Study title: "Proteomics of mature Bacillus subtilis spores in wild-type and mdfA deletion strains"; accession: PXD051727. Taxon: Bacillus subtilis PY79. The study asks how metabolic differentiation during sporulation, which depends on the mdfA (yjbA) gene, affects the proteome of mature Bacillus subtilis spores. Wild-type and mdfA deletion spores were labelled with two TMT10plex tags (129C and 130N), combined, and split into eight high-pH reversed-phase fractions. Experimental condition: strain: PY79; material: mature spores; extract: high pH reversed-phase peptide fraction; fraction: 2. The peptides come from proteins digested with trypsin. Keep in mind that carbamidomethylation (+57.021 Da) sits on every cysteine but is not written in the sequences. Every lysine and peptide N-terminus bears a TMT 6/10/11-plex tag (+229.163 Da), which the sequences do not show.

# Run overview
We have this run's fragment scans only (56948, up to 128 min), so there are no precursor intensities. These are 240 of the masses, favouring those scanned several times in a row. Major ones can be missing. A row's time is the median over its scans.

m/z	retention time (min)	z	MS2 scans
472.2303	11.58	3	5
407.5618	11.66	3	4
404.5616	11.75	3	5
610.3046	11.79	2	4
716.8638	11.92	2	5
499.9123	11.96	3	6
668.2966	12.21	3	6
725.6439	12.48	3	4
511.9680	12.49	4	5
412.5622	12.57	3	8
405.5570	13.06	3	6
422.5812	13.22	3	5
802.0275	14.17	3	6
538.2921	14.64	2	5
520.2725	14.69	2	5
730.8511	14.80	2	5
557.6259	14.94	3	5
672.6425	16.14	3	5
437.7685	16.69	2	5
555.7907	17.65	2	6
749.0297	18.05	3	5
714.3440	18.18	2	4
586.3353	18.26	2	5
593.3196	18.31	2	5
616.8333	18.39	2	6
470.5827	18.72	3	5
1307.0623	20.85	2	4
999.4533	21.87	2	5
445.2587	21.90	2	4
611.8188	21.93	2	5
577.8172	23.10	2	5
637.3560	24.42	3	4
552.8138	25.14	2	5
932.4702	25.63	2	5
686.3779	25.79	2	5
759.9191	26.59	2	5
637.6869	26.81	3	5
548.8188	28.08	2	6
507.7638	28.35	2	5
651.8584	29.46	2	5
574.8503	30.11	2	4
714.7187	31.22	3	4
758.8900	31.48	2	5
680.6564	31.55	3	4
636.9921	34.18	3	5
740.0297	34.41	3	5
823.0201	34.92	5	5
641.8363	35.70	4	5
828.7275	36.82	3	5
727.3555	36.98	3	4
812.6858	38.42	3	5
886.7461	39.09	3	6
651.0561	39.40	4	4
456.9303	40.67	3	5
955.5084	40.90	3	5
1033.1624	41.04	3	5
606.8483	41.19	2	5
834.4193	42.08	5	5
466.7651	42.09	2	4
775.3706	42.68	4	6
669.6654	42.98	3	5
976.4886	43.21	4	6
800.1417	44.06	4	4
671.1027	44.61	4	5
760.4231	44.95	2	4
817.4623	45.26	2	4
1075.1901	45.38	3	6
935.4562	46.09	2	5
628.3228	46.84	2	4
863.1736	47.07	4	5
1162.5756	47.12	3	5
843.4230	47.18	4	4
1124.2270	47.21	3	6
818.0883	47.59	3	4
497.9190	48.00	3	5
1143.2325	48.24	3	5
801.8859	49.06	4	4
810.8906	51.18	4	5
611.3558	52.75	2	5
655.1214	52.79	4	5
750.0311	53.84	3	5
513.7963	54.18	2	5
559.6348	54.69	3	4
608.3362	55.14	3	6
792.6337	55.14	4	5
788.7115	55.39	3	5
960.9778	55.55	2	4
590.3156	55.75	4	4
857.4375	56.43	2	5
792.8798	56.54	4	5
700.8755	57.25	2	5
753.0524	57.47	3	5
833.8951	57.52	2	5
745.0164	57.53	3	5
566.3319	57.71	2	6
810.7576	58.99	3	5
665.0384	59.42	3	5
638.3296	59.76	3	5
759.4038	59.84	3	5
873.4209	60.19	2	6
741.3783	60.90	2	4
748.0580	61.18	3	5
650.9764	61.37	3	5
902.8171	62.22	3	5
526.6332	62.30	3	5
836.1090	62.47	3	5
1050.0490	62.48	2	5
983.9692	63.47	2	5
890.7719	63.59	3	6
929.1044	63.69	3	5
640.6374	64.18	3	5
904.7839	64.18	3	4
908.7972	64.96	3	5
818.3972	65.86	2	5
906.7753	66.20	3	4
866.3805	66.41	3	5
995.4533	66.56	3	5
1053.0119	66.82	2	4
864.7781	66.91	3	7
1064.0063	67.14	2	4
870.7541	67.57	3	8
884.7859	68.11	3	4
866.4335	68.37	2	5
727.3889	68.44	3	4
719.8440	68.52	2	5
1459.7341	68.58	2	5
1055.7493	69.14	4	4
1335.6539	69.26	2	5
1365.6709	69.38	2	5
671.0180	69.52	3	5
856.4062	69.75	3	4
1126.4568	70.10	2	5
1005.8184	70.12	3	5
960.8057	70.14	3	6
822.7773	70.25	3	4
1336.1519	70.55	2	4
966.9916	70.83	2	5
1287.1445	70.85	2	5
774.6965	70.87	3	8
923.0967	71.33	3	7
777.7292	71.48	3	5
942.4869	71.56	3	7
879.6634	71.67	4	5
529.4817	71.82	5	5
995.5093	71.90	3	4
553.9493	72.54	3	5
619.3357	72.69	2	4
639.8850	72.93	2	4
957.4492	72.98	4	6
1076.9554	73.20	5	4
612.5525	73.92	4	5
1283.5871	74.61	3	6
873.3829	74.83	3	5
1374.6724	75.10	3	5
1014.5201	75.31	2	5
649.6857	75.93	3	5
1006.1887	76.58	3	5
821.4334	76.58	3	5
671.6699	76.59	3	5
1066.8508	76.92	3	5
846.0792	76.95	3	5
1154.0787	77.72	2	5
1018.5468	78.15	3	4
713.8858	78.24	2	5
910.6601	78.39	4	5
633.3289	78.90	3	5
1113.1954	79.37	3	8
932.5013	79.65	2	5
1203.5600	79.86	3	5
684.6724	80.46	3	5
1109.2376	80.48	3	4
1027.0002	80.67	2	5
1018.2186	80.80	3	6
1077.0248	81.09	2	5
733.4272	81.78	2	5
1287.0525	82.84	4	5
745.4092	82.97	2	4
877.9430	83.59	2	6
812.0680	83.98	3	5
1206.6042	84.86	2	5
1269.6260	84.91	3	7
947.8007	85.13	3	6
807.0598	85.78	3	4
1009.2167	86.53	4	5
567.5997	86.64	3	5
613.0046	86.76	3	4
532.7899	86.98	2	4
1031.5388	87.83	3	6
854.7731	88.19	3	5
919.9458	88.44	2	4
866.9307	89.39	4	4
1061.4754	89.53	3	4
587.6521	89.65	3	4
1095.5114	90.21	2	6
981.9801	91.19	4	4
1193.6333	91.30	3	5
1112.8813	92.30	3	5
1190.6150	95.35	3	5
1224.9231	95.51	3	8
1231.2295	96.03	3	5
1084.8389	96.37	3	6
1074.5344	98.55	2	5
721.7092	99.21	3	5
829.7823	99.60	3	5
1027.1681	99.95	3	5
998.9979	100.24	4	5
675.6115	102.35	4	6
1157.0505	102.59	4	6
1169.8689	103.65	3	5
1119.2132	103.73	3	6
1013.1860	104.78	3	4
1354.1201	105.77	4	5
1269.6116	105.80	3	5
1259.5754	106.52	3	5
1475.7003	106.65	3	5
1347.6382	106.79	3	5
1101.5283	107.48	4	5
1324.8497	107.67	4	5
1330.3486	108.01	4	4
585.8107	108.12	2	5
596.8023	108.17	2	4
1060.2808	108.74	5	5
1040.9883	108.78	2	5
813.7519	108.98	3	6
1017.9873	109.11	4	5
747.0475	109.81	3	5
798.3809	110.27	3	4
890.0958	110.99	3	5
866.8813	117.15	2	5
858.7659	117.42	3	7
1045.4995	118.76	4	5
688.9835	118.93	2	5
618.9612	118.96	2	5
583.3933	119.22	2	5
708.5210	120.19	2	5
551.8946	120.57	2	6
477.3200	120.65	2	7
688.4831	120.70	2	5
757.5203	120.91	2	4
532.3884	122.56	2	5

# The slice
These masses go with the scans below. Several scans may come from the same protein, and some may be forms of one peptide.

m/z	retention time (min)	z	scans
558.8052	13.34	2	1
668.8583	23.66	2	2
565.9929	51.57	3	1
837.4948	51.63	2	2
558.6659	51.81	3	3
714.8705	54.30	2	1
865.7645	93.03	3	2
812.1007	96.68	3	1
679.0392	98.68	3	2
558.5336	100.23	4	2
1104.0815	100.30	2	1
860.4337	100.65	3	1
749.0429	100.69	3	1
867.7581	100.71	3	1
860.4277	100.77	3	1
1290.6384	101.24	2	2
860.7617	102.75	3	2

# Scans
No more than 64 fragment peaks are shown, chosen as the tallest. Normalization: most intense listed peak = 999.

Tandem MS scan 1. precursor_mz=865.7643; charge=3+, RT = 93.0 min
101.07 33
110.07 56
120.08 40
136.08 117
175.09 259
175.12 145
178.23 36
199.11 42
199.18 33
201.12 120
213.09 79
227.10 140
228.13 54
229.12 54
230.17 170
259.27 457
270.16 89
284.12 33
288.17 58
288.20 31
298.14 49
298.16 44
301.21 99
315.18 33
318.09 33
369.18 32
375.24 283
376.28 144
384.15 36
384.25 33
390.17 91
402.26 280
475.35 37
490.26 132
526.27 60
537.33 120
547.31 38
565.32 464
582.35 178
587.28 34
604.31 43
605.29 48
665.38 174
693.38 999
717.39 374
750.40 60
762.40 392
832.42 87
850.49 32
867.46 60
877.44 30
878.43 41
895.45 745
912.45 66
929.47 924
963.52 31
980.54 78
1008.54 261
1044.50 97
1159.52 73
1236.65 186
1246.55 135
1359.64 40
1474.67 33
Assignment: ATYQW[Oxidation]LIDISDDPDLNDSLR
Estimated confidence: 0.90
Other contenders: nothing close
Protein: Protein CotJC (cotJC, Q45538)
Peak annotations: imm(Q) = 101.07, imm(Y) = 136.08, y1 = 175.12, int IS = 201.12, int DP = 213.09, int LN = 228.13, int ID = 229.12, intact tag = 230.17, y2 = 288.20, b1 = 301.21, int SDD = 318.09, y3 = 375.24, b2-H2O = 384.25, b2 = 402.26, y4 = 490.26, a3 = 537.33, b3-H2O = 547.31, b3 = 565.32, y5-NH3 = 587.28, y5 = 604.31, a4 = 665.38, b4 = 693.38, y6 = 717.39, y7 = 832.42, a5 = 867.46, b5-H2O = 877.44, b5-NH3 = 878.43, b5 = 895.45, y8-NH3 = 912.45, y8 = 929.47, a6 = 980.54, b6 = 1008.54, y9 = 1044.50, y10 = 1159.52, b8 = 1236.65, y11 = 1246.55, y12 = 1359.64, y13 = 1474.67

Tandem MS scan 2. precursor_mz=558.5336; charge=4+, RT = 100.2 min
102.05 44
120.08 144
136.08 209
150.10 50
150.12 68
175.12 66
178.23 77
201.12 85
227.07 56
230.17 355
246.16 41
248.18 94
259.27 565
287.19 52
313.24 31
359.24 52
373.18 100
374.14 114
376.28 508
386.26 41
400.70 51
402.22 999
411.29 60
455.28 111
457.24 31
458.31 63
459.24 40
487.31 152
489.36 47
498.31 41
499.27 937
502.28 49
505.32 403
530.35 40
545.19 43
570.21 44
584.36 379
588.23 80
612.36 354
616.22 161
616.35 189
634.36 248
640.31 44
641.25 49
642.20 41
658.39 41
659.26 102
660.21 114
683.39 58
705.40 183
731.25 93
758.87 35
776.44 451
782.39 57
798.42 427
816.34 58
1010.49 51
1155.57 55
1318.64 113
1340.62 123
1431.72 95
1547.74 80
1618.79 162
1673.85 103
Assignment: no peptide assigned

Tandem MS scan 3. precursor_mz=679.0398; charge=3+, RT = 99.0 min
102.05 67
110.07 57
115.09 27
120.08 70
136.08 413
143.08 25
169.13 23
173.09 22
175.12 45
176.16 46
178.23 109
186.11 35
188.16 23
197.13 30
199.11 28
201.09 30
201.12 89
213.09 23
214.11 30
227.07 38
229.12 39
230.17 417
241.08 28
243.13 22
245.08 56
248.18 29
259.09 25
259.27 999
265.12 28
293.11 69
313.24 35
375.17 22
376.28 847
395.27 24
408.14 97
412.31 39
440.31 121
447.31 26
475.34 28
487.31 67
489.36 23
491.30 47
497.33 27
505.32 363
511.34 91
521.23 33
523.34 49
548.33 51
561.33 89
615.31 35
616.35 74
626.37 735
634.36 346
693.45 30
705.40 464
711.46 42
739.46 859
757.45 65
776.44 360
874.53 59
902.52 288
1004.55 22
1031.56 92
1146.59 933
Assignment: PIADLYEDIAAEEK
Estimated confidence: 0.99
Other contenders: nothing close
Protein: Protein CotJC (cotJC, Q45538)
Peak annotations: imm(E) = 102.05, int AA-CO = 115.09, imm(Y) = 136.08, int AA = 143.08, int AE-CO = 173.09, int AE = 201.09, int DL-CO = 201.12, int ED-H2O = 227.07, int DL = 229.12, intact tag = 230.17, int EE-H2O = 241.08, int ED = 245.08, int EE = 259.09, int YE-CO = 265.12, int YE = 293.11, y1 = 376.28, int YED = 408.14, a2 = 412.31, b2 = 440.31, y2-H2O = 487.31, y2 = 505.32, b3 = 511.34, y3-H2O = 616.35, b4 = 626.37, y3 = 634.36, y4 = 705.40, a5 = 711.46, b5 = 739.46, y5 = 776.44, a6 = 874.53, b6 = 902.52, y7 = 1004.55, b7 = 1031.56, b8 = 1146.59

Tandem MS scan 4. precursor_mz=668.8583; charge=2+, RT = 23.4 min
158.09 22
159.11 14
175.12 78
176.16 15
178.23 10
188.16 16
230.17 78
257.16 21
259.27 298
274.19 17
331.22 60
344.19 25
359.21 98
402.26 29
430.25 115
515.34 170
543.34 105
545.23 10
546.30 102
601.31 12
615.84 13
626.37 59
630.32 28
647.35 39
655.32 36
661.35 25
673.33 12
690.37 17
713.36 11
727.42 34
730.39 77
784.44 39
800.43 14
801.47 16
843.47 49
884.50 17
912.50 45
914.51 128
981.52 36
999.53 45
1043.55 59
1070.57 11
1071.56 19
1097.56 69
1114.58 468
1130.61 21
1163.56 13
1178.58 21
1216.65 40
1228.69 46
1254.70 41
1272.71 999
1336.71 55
Assignment: EAIM[Oxidation]TGQSVR
Estimated confidence: 0.99
Other contenders: nothing close
Protein: Aspartate ammonia-lyase (ansB, P26899)
Peak annotations: y1-NH3 = 158.09, y1 = 175.12, intact tag = 230.17, y2-NH3 = 257.16, y2 = 274.19, a1 = 331.22, y3-NH3 = 344.19, b1 = 359.21, a2 = 402.26, b2 = 430.25, a3 = 515.34, b3 = 543.34, y5 = 546.30, b4-CH4SO = 626.37, y6-NH3 = 630.32, y6 = 647.35, b4 = 690.37, b5-CH4SO = 727.42, y7-CH4SO = 730.39, b6-CH4SO = 784.44, y8-CH4SO = 843.47, b7-CH4SO = 912.50, y9-CH4SO = 914.51, b8-CH4SO = 999.53, prec = 1336.71

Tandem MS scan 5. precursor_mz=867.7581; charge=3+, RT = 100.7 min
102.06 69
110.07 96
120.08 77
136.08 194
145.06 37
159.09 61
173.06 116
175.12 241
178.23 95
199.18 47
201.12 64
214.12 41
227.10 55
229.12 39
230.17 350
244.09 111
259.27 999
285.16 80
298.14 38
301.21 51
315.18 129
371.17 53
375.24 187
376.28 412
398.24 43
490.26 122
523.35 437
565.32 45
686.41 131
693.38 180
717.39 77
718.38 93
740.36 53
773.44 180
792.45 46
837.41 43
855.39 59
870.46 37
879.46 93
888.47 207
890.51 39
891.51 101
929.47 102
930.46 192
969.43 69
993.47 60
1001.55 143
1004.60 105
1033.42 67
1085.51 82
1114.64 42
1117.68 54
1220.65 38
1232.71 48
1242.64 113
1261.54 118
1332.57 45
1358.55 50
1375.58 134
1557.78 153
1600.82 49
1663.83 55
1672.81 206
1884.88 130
Against scan 1, this peptide measures about 5.98 Da heavier. The peaks in common include scan 1's b1, b3, b4, y1, y3, y4, y6 and y8. Moved by the same mass: scan 1's b8 to 1242.64.
Assignment: ATYQWLIDISDDPDLNDSLR and a sodium ion in place of a proton (+21.982 Da), position not fixed by the fragments
Estimated confidence: 0.90
Other contenders: nothing close
Protein: Protein CotJC (cotJC, Q45538)
Peak annotations: imm(Y) = 136.08, imm(W) = 159.09, y1 = 175.12, intact tag = 230.17, b1 = 301.21, y3 = 375.24, y4 = 490.26, b3 = 565.32, b4 = 693.38, y6 = 717.39, b5 = 879.46, y8 = 929.47, b8 = 1242.64, b11 = 1557.78, b12 = 1672.81, b14 = 1884.88

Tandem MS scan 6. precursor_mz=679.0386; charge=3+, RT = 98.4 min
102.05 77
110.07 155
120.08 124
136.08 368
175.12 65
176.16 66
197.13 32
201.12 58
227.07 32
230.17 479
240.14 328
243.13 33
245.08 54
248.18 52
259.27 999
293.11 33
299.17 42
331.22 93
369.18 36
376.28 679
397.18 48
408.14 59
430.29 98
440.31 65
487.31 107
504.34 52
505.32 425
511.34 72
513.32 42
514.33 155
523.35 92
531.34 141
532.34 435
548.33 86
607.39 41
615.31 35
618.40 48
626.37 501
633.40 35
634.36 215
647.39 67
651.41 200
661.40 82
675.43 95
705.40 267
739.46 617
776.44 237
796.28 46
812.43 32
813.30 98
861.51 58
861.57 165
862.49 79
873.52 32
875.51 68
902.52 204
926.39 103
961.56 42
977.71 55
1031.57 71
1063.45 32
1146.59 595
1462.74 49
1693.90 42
Same precursor as scan 3. The peaks in common include that scan's b6, b7, b8, y1, y2, y3, y4 and y5.
Assignment: PIADLYEDIAAEEK
Estimated confidence: 0.99
Other contenders: nothing close
Protein: Protein CotJC (cotJC, Q45538)
Peak annotations: imm(E) = 102.05, imm(Y) = 136.08, int ED-H2O = 227.07, intact tag = 230.17, int ED = 245.08, int YE = 293.11, y1 = 376.28, int YED = 408.14, b2 = 440.31, y2-H2O = 487.31, y2 = 505.32, b3 = 511.34, b4 = 626.37, y3 = 634.36, y4 = 705.40, b5 = 739.46, y5 = 776.44, b6 = 902.52, b7 = 1031.57, b8 = 1146.59

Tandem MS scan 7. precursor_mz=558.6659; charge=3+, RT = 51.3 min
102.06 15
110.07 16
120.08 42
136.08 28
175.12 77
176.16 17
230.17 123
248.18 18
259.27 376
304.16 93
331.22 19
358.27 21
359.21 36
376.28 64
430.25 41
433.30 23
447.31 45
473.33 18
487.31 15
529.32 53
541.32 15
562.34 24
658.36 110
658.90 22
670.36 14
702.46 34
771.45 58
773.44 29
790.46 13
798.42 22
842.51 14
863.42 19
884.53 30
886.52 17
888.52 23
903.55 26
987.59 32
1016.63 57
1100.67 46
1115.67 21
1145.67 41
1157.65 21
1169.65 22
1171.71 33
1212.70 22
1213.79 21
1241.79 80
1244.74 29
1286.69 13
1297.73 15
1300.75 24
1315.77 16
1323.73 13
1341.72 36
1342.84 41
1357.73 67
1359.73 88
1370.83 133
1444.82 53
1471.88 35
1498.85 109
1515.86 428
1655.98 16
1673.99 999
Assignment: EAVEILKEER
Estimated confidence: 0.99
Other contenders: nothing close
Protein: Protein CotJC (cotJC, Q45538)
Peak annotations: imm(E) = 102.06, y1 = 175.12, intact tag = 230.17, y2 = 304.16, a1 = 331.22, b1 = 359.21, b2 = 430.25, b3 = 529.32, b4 = 658.36, b5 = 771.45, y4-NH3 = 773.44, y4 = 790.46, b6 = 884.53, y5-NH3 = 886.52, y5 = 903.55, y6 = 1016.63, y7 = 1145.67, a7 = 1213.79, b7 = 1241.79, y8 = 1244.74, y9 = 1315.77, a8 = 1342.84, b8 = 1370.83, prec = 1673.99

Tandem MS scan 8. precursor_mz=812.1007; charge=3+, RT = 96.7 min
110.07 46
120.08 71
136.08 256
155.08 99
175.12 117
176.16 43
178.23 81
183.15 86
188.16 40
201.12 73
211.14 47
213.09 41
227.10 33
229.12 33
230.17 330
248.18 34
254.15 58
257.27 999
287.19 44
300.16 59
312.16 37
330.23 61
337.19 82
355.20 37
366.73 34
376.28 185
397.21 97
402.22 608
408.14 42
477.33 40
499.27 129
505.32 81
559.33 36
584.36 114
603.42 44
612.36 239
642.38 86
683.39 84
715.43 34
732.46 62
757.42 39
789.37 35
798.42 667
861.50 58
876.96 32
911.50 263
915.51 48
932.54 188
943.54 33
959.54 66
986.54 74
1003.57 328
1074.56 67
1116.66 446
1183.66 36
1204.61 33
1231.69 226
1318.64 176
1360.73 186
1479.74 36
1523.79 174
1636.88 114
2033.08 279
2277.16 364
Assignment: GDPIADLYEDIAAEEKAR
Estimated confidence: 0.99
Other contenders: nothing close
Protein: Protein CotJC (cotJC, Q45538)
Peak annotations: imm(Y) = 136.08, y1 = 175.12, int PI-CO = 183.15, int DL-CO = 201.12, int PI = 211.14, int DP = 213.09, int DL = 229.12, intact tag = 230.17, b1 = 287.19, int IAD = 300.16, y4²⁺ = 366.73, int DPIA = 397.21, b2 = 402.22, int YED = 408.14, b3 = 499.27, a4 = 584.36, y3 = 603.42, b4 = 612.36, b5 = 683.39, y4-NH3 = 715.43, y4 = 732.46, b6 = 798.42, y5 = 861.50, b7 = 911.50, y6-NH3 = 915.51, y6 = 932.54, y7-NH3 = 986.54, y7 = 1003.57, b8 = 1074.56, y8 = 1116.66, y9 = 1231.69, b10 = 1318.64, y10 = 1360.73, y11 = 1523.79, y12 = 1636.88, y16 = 2033.08

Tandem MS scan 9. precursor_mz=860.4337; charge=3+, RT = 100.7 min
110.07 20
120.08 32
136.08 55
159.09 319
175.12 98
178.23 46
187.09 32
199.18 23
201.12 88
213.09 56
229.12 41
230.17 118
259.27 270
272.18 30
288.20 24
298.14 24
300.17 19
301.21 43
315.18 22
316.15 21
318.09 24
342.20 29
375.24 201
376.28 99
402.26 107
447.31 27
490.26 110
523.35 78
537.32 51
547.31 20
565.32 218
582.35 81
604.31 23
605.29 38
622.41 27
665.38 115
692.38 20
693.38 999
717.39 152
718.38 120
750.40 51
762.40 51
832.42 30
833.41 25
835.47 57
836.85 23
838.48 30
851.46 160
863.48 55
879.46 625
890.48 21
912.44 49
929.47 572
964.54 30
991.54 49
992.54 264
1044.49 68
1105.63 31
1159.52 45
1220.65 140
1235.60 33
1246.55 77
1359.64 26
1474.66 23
Against scan 1, this peptide measures about 15.99 Da lighter. Recurring here: that scan's y6, y7, y8, y9, y10, y11, y12 and y13. Moved by the same mass: that scan's b5 to 879.46, b6 to 992.54, b8 to 1220.65.
Assignment: ATYQWLIDISDDPDLNDSLR
Estimated confidence: 0.99
Other contenders: nothing close
Protein: Protein CotJC (cotJC, Q45538)
Peak annotations: imm(Y) = 136.08, imm(W) = 159.09, y1 = 175.12, int IS = 201.12, int DP = 213.09, int ID = 229.12, intact tag = 230.17, int WL-CO = 272.18, y2 = 288.20, int DIS-H2O = 298.14, int WL = 300.17, b1 = 301.21, int DIS = 316.15, int SDD = 318.09, int LID = 342.20, y3 = 375.24, b2 = 402.26, y4 = 490.26, a3 = 537.32, b3-H2O = 547.31, b3 = 565.32, y5 = 604.31, a4 = 665.38, b4 = 693.38, y6 = 717.39, y7 = 832.42, a5 = 851.46, b5 = 879.46, y8-NH3 = 912.44, y8 = 929.47, a6 = 964.54, b6 = 992.54, y9 = 1044.49, b7 = 1105.63, y10 = 1159.52, b8 = 1220.65, y11 = 1246.55, y12 = 1359.64, y13 = 1474.66

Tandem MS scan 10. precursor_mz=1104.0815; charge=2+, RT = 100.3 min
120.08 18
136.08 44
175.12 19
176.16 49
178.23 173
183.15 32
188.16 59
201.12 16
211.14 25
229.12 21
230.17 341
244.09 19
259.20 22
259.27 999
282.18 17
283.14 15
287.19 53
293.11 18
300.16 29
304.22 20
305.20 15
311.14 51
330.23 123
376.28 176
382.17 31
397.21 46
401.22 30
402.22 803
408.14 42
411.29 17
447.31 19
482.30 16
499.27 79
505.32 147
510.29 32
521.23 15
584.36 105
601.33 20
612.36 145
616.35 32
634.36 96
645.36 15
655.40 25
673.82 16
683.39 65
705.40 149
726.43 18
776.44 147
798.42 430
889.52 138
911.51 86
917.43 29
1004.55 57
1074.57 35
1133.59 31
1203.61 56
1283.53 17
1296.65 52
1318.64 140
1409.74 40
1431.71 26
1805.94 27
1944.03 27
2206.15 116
Compared with scan 3, this peptide measures about 172.05 Da heavier. Recurring here: that scan's y1, y2, y3, y4, y5 and y7. Moved by the same mass: that scan's b2 to 612.36 (b4 here), b3 to 683.39 (b5 here), b4 to 798.42 (b6 here), b5 to 911.51 (b7 here), b6 to 1074.57 (b8 here).
Assignment: GDPIADLYEDIAAEEK
Estimated confidence: 0.99
Other contenders: nothing close
Protein: Protein CotJC (cotJC, Q45538)
Peak annotations: imm(Y) = 136.08, int PI-CO = 183.15, int DL-CO = 201.12, int PI = 211.14, int DL = 229.12, intact tag = 230.17, a1 = 259.20, int PIA = 282.18, b1 = 287.19, int YE = 293.11, int IAD = 300.16, y1 = 376.28, int DPIA = 397.21, b2 = 402.22, int YED = 408.14, b3 = 499.27, y2 = 505.32, int PIADL = 510.29, int DLYE = 521.23, a4 = 584.36, b4 = 612.36, y3-H2O = 616.35, y3 = 634.36, a5 = 655.40, b5 = 683.39, y4 = 705.40, y5 = 776.44, b6 = 798.42, y6 = 889.52, b7 = 911.51, y7 = 1004.55, b8 = 1074.57, y8 = 1133.59, b9 = 1203.61, y9 = 1296.65, b10 = 1318.64, y10 = 1409.74, b11 = 1431.71, y14 = 1805.94

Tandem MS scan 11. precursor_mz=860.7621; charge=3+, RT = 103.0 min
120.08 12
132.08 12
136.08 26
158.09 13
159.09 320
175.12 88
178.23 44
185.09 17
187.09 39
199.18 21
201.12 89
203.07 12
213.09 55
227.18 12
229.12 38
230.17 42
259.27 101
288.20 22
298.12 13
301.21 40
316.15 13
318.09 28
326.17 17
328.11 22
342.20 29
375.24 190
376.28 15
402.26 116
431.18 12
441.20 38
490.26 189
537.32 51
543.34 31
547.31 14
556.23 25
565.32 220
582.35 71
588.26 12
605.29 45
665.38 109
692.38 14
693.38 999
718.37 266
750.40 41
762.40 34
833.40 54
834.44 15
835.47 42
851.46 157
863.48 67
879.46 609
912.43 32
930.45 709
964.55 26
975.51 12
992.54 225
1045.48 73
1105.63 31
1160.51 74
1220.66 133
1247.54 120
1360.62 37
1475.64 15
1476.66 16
Compared with scan 9, this peptide measures about 0.99 Da heavier. Recurring here: scan 9's b5, b6, b7, b8, y1, y2, y3 and y4. Moved by the same mass: that scan's y5 to 605.29, y6 to 718.37, y7 to 833.40, y8 to 930.45, y9 to 1045.48.
Assignment: ATYQWLIDISDDPDLN[Deamidated]DSLR
Estimated confidence: 0.99
Other contenders: nothing close
Protein: Protein CotJC (cotJC, Q45538)
Peak annotations: imm(Y) = 136.08, y1-NH3 = 158.09, imm(W) = 159.09, y1 = 175.12, int DP-CO = 185.09, int LI-CO = 199.18, int IS = 201.12, int SD = 203.07, int DP = 213.09, int LI = 227.18, int ID = 229.12, intact tag = 230.17, y2 = 288.20, b1 = 301.21, int DIS = 316.15, int SDD = 318.09, int PDL = 326.17, int DDP = 328.11, int LID = 342.20, y3 = 375.24, b2 = 402.26, int DISD = 431.18, int DPDL = 441.20, y4 = 490.26, a3 = 537.32, b3-H2O = 547.31, int PDLN[Deamidated]D = 556.23, b3 = 565.32, y5-NH3 = 588.26, y5 = 605.29, a4 = 665.38, b4 = 693.38, y6 = 718.37, y7 = 833.40, a5 = 851.46, b5 = 879.46, y8 = 930.45, a6 = 964.55, b6-NH3 = 975.51, b6 = 992.54, y9 = 1045.48, b7 = 1105.63, y10 = 1160.51, b8 = 1220.66, y11 = 1247.54, y12 = 1360.62, y13 = 1475.64

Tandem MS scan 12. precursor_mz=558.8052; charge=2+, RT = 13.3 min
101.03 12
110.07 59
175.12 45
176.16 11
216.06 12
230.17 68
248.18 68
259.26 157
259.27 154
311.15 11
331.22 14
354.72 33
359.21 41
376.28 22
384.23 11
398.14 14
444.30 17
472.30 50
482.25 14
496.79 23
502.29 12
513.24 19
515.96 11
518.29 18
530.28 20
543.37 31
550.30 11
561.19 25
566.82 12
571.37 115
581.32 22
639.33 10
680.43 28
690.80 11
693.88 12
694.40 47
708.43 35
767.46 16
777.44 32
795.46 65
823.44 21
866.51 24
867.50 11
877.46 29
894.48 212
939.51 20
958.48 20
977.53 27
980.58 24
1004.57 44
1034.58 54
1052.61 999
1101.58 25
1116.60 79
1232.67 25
Assignment: EIVHSM[Oxidation]R
Estimated confidence: 0.99
Other contenders: nothing close
Protein: Protein CotJC (cotJC, Q45538)
Peak annotations: imm(H) = 110.07, y1 = 175.12, intact tag = 230.17, a1 = 331.22, b4²⁺ = 354.72, b1 = 359.21, a2 = 444.30, b2 = 472.30, y4-CH4SO = 482.25, a3 = 543.37, prec-NH3²⁺ = 550.30, b3 = 571.37, y5-CH4SO = 581.32, a4 = 680.43, y6-CH4SO = 694.40, b4 = 708.43, a5 = 767.46, b5-H2O = 777.44, b5 = 795.46, prec = 1116.60

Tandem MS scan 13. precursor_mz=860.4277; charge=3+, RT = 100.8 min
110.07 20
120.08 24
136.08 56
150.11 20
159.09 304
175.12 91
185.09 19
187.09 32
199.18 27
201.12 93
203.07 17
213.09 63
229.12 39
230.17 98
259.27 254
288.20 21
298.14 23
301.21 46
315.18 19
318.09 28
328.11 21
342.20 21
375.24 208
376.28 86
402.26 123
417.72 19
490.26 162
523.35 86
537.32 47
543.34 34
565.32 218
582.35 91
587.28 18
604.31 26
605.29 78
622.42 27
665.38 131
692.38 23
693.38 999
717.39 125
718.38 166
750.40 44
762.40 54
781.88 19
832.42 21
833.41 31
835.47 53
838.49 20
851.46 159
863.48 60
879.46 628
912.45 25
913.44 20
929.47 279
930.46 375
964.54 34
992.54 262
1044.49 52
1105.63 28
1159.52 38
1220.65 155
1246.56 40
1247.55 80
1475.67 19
Same precursor as scan 9 and at about the same time. The peaks in common include that scan's y4, y5, y6, y7, y8, y9, y10 and y11.
Assignment: ATYQWLIDISDDPDLNDSLR
Estimated confidence: 0.90
Other contenders: nothing close
Protein: Protein CotJC (cotJC, Q45538)
Peak annotations: imm(Y) = 136.08, imm(W) = 159.09, y1 = 175.12, int DP-CO = 185.09, int IS = 201.12, int SD = 203.07, int DP = 213.09, int ID = 229.12, intact tag = 230.17, y2 = 288.20, b1 = 301.21, int SDD = 318.09, int DDP = 328.11, int LID = 342.20, y3 = 375.24, b2 = 402.26, y4 = 490.26, a3 = 537.32, b3 = 565.32, y5-NH3 = 587.28, y5 = 604.31, a4 = 665.38, b4 = 693.38, y6 = 717.39, y7 = 832.42, a5 = 851.46, b5 = 879.46, y8-NH3 = 912.45, y8 = 929.47, a6 = 964.54, b6 = 992.54, y9 = 1044.49, b7 = 1105.63, y10 = 1159.52, b8 = 1220.65, y11 = 1246.56

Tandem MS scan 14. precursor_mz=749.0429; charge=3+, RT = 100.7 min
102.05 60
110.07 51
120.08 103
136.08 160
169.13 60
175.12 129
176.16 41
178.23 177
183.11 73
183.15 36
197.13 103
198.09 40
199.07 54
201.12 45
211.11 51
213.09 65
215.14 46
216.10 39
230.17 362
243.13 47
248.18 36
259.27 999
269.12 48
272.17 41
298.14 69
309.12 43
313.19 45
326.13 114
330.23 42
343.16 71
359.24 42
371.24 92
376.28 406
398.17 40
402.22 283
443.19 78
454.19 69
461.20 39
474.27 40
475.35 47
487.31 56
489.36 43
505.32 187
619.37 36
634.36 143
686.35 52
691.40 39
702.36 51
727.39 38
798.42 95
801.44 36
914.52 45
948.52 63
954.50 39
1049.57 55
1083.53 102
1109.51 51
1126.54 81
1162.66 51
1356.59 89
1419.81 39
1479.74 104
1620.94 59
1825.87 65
Assignment: GDPIADLYEDIAAEEK + a potassium ion in place of a proton (+37.956 Da) (site open)
Estimated confidence: 0.40
Other contenders: nothing close
Protein: Protein CotJC (cotJC, Q45538), if the peptide is right
Peak annotations: imm(E) = 102.05, imm(Y) = 136.08, intact tag = 230.17, y1 = 376.28, b2 = 402.22, y2-H2O = 487.31, y2 = 505.32, y3 = 634.36, b6 = 798.42, b10 = 1356.59, y14-H2O = 1825.87

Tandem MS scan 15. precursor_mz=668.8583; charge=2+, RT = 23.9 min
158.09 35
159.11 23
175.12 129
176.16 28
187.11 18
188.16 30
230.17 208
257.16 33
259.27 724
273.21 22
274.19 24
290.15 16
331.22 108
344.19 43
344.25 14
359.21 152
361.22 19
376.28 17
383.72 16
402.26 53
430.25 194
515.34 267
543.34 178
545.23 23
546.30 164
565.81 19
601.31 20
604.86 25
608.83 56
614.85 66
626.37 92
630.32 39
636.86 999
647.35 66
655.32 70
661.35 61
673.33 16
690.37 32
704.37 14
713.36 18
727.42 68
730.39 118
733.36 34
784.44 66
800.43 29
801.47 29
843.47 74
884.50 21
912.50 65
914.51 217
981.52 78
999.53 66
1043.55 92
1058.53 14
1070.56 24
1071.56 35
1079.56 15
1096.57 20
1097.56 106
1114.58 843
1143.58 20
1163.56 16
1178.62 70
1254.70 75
Same precursor as scan 4. Recurring here: that scan's b1, b2, b3, b4, y1, y2, y5 and y6.
Assignment: EAIM[Oxidation]TGQSVR
Estimated confidence: 0.99
Other contenders: nothing close
Protein: Aspartate ammonia-lyase (ansB, P26899)
Peak annotations: y1-NH3 = 158.09, y1 = 175.12, intact tag = 230.17, y2-NH3 = 257.16, y2 = 274.19, a1 = 331.22, y3-NH3 = 344.19, b1 = 359.21, y3 = 361.22, a2 = 402.26, b2 = 430.25, a3 = 515.34, b3 = 543.34, y5 = 546.30, b4-CH4SO = 626.37, y6-NH3 = 630.32, prec-CH4SO²⁺ = 636.86, y6 = 647.35, b4 = 690.37, b5-CH4SO = 727.42, y7-CH4SO = 730.39, b6-CH4SO = 784.44, y8-CH4SO = 843.47, b7-CH4SO = 912.50, y9-CH4SO = 914.51, b8-CH4SO = 999.53

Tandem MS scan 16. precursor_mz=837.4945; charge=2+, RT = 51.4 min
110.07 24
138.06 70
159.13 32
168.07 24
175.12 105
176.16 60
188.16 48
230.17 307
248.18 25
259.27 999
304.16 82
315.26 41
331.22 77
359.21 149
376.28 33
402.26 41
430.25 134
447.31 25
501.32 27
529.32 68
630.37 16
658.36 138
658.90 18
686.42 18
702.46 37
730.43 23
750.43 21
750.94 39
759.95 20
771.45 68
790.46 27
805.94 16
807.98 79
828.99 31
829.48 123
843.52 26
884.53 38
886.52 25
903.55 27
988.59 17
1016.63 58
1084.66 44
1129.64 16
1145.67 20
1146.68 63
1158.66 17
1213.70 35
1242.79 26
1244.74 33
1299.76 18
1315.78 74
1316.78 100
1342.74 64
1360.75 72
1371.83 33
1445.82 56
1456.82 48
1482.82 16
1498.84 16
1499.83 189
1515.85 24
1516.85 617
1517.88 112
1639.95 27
Same neutral mass as scan 7, in a different charge state and at about the same time. Recurring here: scan 7's y1, y2, y4, y5, y6, y7, y8 and y9.
Assignment: EAVEILKEER
Estimated confidence: 0.99
Other contenders: nothing close
Protein: Protein CotJC (cotJC, Q45538)
Peak annotations: y1 = 175.12, intact tag = 230.17, y2 = 304.16, a1 = 331.22, b1 = 359.21, a2 = 402.26, b2 = 430.25, a3 = 501.32, b3 = 529.32, a4 = 630.37, b4 = 658.36, b5 = 771.45, y4 = 790.46, b6 = 884.53, y5-NH3 = 886.52, y5 = 903.55, y6 = 1016.63, y7 = 1145.67, y8 = 1244.74, y9 = 1315.78, y9+i = 1316.78

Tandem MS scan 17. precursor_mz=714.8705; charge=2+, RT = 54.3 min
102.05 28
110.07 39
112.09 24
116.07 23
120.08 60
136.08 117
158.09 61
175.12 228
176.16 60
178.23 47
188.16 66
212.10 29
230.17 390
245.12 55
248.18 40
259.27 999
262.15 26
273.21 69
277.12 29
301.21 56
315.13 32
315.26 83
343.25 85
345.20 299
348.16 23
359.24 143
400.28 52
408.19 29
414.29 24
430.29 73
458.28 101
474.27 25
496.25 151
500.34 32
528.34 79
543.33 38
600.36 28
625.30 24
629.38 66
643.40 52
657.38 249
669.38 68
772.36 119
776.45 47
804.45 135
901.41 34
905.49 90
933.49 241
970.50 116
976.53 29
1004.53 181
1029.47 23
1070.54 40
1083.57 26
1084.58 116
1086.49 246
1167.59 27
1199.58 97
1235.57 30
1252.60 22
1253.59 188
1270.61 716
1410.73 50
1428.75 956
Assignment: LGQEFEAYSR
Estimated confidence: 0.99
Other contenders: nothing close
Protein: Aspartate ammonia-lyase (ansB, P26899)
Peak annotations: imm(E) = 102.05, imm(R-NH3) = 112.09, imm(F) = 120.08, imm(Y) = 136.08, y1-NH3 = 158.09, y1 = 175.12, intact tag = 230.17, y2-NH3 = 245.12, y2 = 262.15, int GQE = 315.13, a1 = 315.26, b1 = 343.25, int FEA = 348.16, b2 = 400.28, y3-NH3 = 408.19, y4 = 496.25, a3 = 500.34, b3 = 528.34, y5 = 625.30, a4 = 629.38, b4 = 657.38, y6 = 772.36, a5 = 776.45, b5 = 804.45, y7 = 901.41, a6 = 905.49, b6 = 933.49, a7 = 976.53, b7 = 1004.53, y8 = 1029.47, y9 = 1086.49, b8 = 1167.59

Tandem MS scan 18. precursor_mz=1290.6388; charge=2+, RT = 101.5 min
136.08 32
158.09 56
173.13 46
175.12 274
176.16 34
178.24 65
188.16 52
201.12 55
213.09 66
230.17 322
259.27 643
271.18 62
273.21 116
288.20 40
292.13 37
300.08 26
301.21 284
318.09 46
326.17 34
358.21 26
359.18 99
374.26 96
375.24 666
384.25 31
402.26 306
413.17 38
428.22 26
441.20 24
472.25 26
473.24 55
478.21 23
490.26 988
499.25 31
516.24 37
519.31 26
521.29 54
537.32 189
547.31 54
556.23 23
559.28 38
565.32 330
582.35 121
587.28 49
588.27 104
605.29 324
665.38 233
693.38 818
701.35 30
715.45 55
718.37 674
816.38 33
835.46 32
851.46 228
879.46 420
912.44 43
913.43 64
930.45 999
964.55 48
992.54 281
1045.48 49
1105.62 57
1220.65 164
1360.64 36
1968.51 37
Same neutral mass as scan 11, in a different charge state, but 2 min earlier. Shared peaks include scan 11's y2, y3, y4, y5, y6, y8, y9 and y12.
Assignment: ATYQWLIDISDDPDLN[Deamidated]DSLR
Estimated confidence: 0.99
Other contenders: nothing close
Protein: Protein CotJC (cotJC, Q45538)
Peak annotations: imm(Y) = 136.08, y1-NH3 = 158.09, int IS-CO = 173.13, y1 = 175.12, int IS = 201.12, int DP = 213.09, intact tag = 230.17, y2-NH3 = 271.18, a1 = 273.21, y2 = 288.20, int YQ = 292.13, int SDD-H2O = 300.08, b1 = 301.21, int SDD = 318.09, int PDL = 326.17, y3-NH3 = 358.21, a2 = 374.26, y3 = 375.24, b2-H2O = 384.25, b2 = 402.26, int DPDL = 441.20, y4-H2O = 472.25, y4-NH3 = 473.24, int YQW = 478.21, y4 = 490.26, a3 = 537.32, b3-H2O = 547.31, int PDLN[Deamidated]D = 556.23, b3 = 565.32, y5-H2O = 587.28, y5-NH3 = 588.27, y5 = 605.29, a4 = 665.38, b4 = 693.38, y6-NH3 = 701.35, y6 = 718.37, y7-NH3 = 816.38, a5 = 851.46, b5 = 879.46, y8-H2O = 912.44, y8-NH3 = 913.43, y8 = 930.45, a6 = 964.55, b6 = 992.54, y9 = 1045.48, b7 = 1105.62, b8 = 1220.65, y12 = 1360.64

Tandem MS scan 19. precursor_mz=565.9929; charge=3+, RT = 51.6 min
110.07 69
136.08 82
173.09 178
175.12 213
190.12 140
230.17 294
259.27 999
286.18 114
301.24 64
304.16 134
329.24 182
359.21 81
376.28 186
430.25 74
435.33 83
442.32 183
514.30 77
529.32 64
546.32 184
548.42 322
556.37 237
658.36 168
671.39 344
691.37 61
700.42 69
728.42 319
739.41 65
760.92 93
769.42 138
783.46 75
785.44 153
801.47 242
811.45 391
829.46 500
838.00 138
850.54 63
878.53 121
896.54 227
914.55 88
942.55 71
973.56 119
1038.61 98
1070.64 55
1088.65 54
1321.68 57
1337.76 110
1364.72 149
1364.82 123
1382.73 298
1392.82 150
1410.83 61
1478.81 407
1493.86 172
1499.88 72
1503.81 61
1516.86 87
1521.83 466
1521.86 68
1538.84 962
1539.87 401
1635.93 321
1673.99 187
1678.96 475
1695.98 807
Assignment: EAVEILKEER plus a sodium ion in place of a proton (+21.982 Da), site not determined
Estimated confidence: 0.40
Other contenders: nothing close
Protein: Protein CotJC (cotJC, Q45538), if the peptide is right
Peak annotations: y1 = 175.12, intact tag = 230.17, y2 = 304.16, b1 = 359.21, b2 = 430.25, b3 = 529.32, b4 = 658.36, y6 = 1038.61, y9 = 1337.76, a8 = 1364.82, b8 = 1392.82, a9 = 1493.86, b9 = 1521.86, prec = 1695.98

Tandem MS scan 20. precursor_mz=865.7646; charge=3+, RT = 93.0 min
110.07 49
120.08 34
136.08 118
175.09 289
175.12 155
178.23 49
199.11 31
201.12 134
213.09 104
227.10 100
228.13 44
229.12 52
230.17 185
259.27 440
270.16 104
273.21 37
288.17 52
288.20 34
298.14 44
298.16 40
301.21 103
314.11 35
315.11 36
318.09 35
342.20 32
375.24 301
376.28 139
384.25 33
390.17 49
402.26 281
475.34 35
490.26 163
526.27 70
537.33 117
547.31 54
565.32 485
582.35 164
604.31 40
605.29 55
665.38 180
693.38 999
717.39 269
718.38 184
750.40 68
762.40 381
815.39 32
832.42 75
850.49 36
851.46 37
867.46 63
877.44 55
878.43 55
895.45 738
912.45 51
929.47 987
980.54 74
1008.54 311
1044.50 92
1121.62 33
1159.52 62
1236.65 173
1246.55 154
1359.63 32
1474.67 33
Same precursor as scan 1 and at about the same time. Recurring here: that scan's y6, y7, y8, y9, y10, y11, y12 and y13.
Assignment: ATYQW[Oxidation]LIDISDDPDLNDSLR
Estimated confidence: 0.90
Other contenders: nothing close
Protein: Protein CotJC (cotJC, Q45538)
Peak annotations: imm(Y) = 136.08, y1 = 175.12, int IS = 201.12, int DP = 213.09, int LN = 228.13, int ID = 229.12, intact tag = 230.17, a1 = 273.21, y2 = 288.20, b1 = 301.21, int SDD = 318.09, int LID = 342.20, y3 = 375.24, b2-H2O = 384.25, b2 = 402.26, y4 = 490.26, a3 = 537.33, b3-H2O = 547.31, b3 = 565.32, y5 = 604.31, a4 = 665.38, b4 = 693.38, y6 = 717.39, y7-NH3 = 815.39, y7 = 832.42, a5 = 867.46, b5-H2O = 877.44, b5-NH3 = 878.43, b5 = 895.45, y8-NH3 = 912.45, y8 = 929.47, a6 = 980.54, b6 = 1008.54, y9 = 1044.50, b7 = 1121.62, y10 = 1159.52, b8 = 1236.65, y11 = 1246.55, y12 = 1359.63, y13 = 1474.67

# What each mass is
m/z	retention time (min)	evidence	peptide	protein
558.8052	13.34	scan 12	EIVHSM[Oxidation]R	cotJC
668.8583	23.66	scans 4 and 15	EAIM[Oxidation]TGQSVR	ansB
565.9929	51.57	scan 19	EAVEILKEER + a sodium ion in place of a proton (+21.982 Da) (site open) (only a guess)	cotJC, if the peptide is right
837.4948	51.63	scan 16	EAVEILKEER	cotJC
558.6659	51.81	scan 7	EAVEILKEER	cotJC
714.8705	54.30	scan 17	LGQEFEAYSR	ansB
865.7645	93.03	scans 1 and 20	ATYQW[Oxidation]LIDISDDPDLNDSLR	cotJC
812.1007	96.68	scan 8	GDPIADLYEDIAAEEKAR	cotJC
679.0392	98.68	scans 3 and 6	PIADLYEDIAAEEK	cotJC
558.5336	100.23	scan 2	unlabelled	-
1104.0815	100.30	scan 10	GDPIADLYEDIAAEEK	cotJC
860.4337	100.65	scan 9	ATYQWLIDISDDPDLNDSLR	cotJC
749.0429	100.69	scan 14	GDPIADLYEDIAAEEK with a potassium ion in place of a proton (+37.956 Da); the site is not settled (only a guess)	cotJC, if the peptide is right
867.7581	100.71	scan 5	ATYQWLIDISDDPDLNDSLR, carrying a sodium ion in place of a proton (+21.982 Da) at an undetermined site	cotJC
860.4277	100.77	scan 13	ATYQWLIDISDDPDLNDSLR	cotJC
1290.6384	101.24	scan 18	ATYQWLIDISDDPDLN[Deamidated]DSLR	cotJC
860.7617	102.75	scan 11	ATYQWLIDISDDPDLN[Deamidated]DSLR	cotJC

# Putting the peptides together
- Scans 1, 3, 5, 6, 7, 8, 9, 10, 11, 12, 13, 16, 18 and 20: 6 peptides of Protein CotJC (cotJC, Q45538). These scans cover residues 122-159, 165-171 and 174-183 of its 189 residues. Scans 14 and 19 may belong here too.
- Scans 4, 15 and 17: 2 peptides of Aspartate ammonia-lyase (ansB, P26899). These scans cover residues 200-209 and 430-439 of its 475 residues.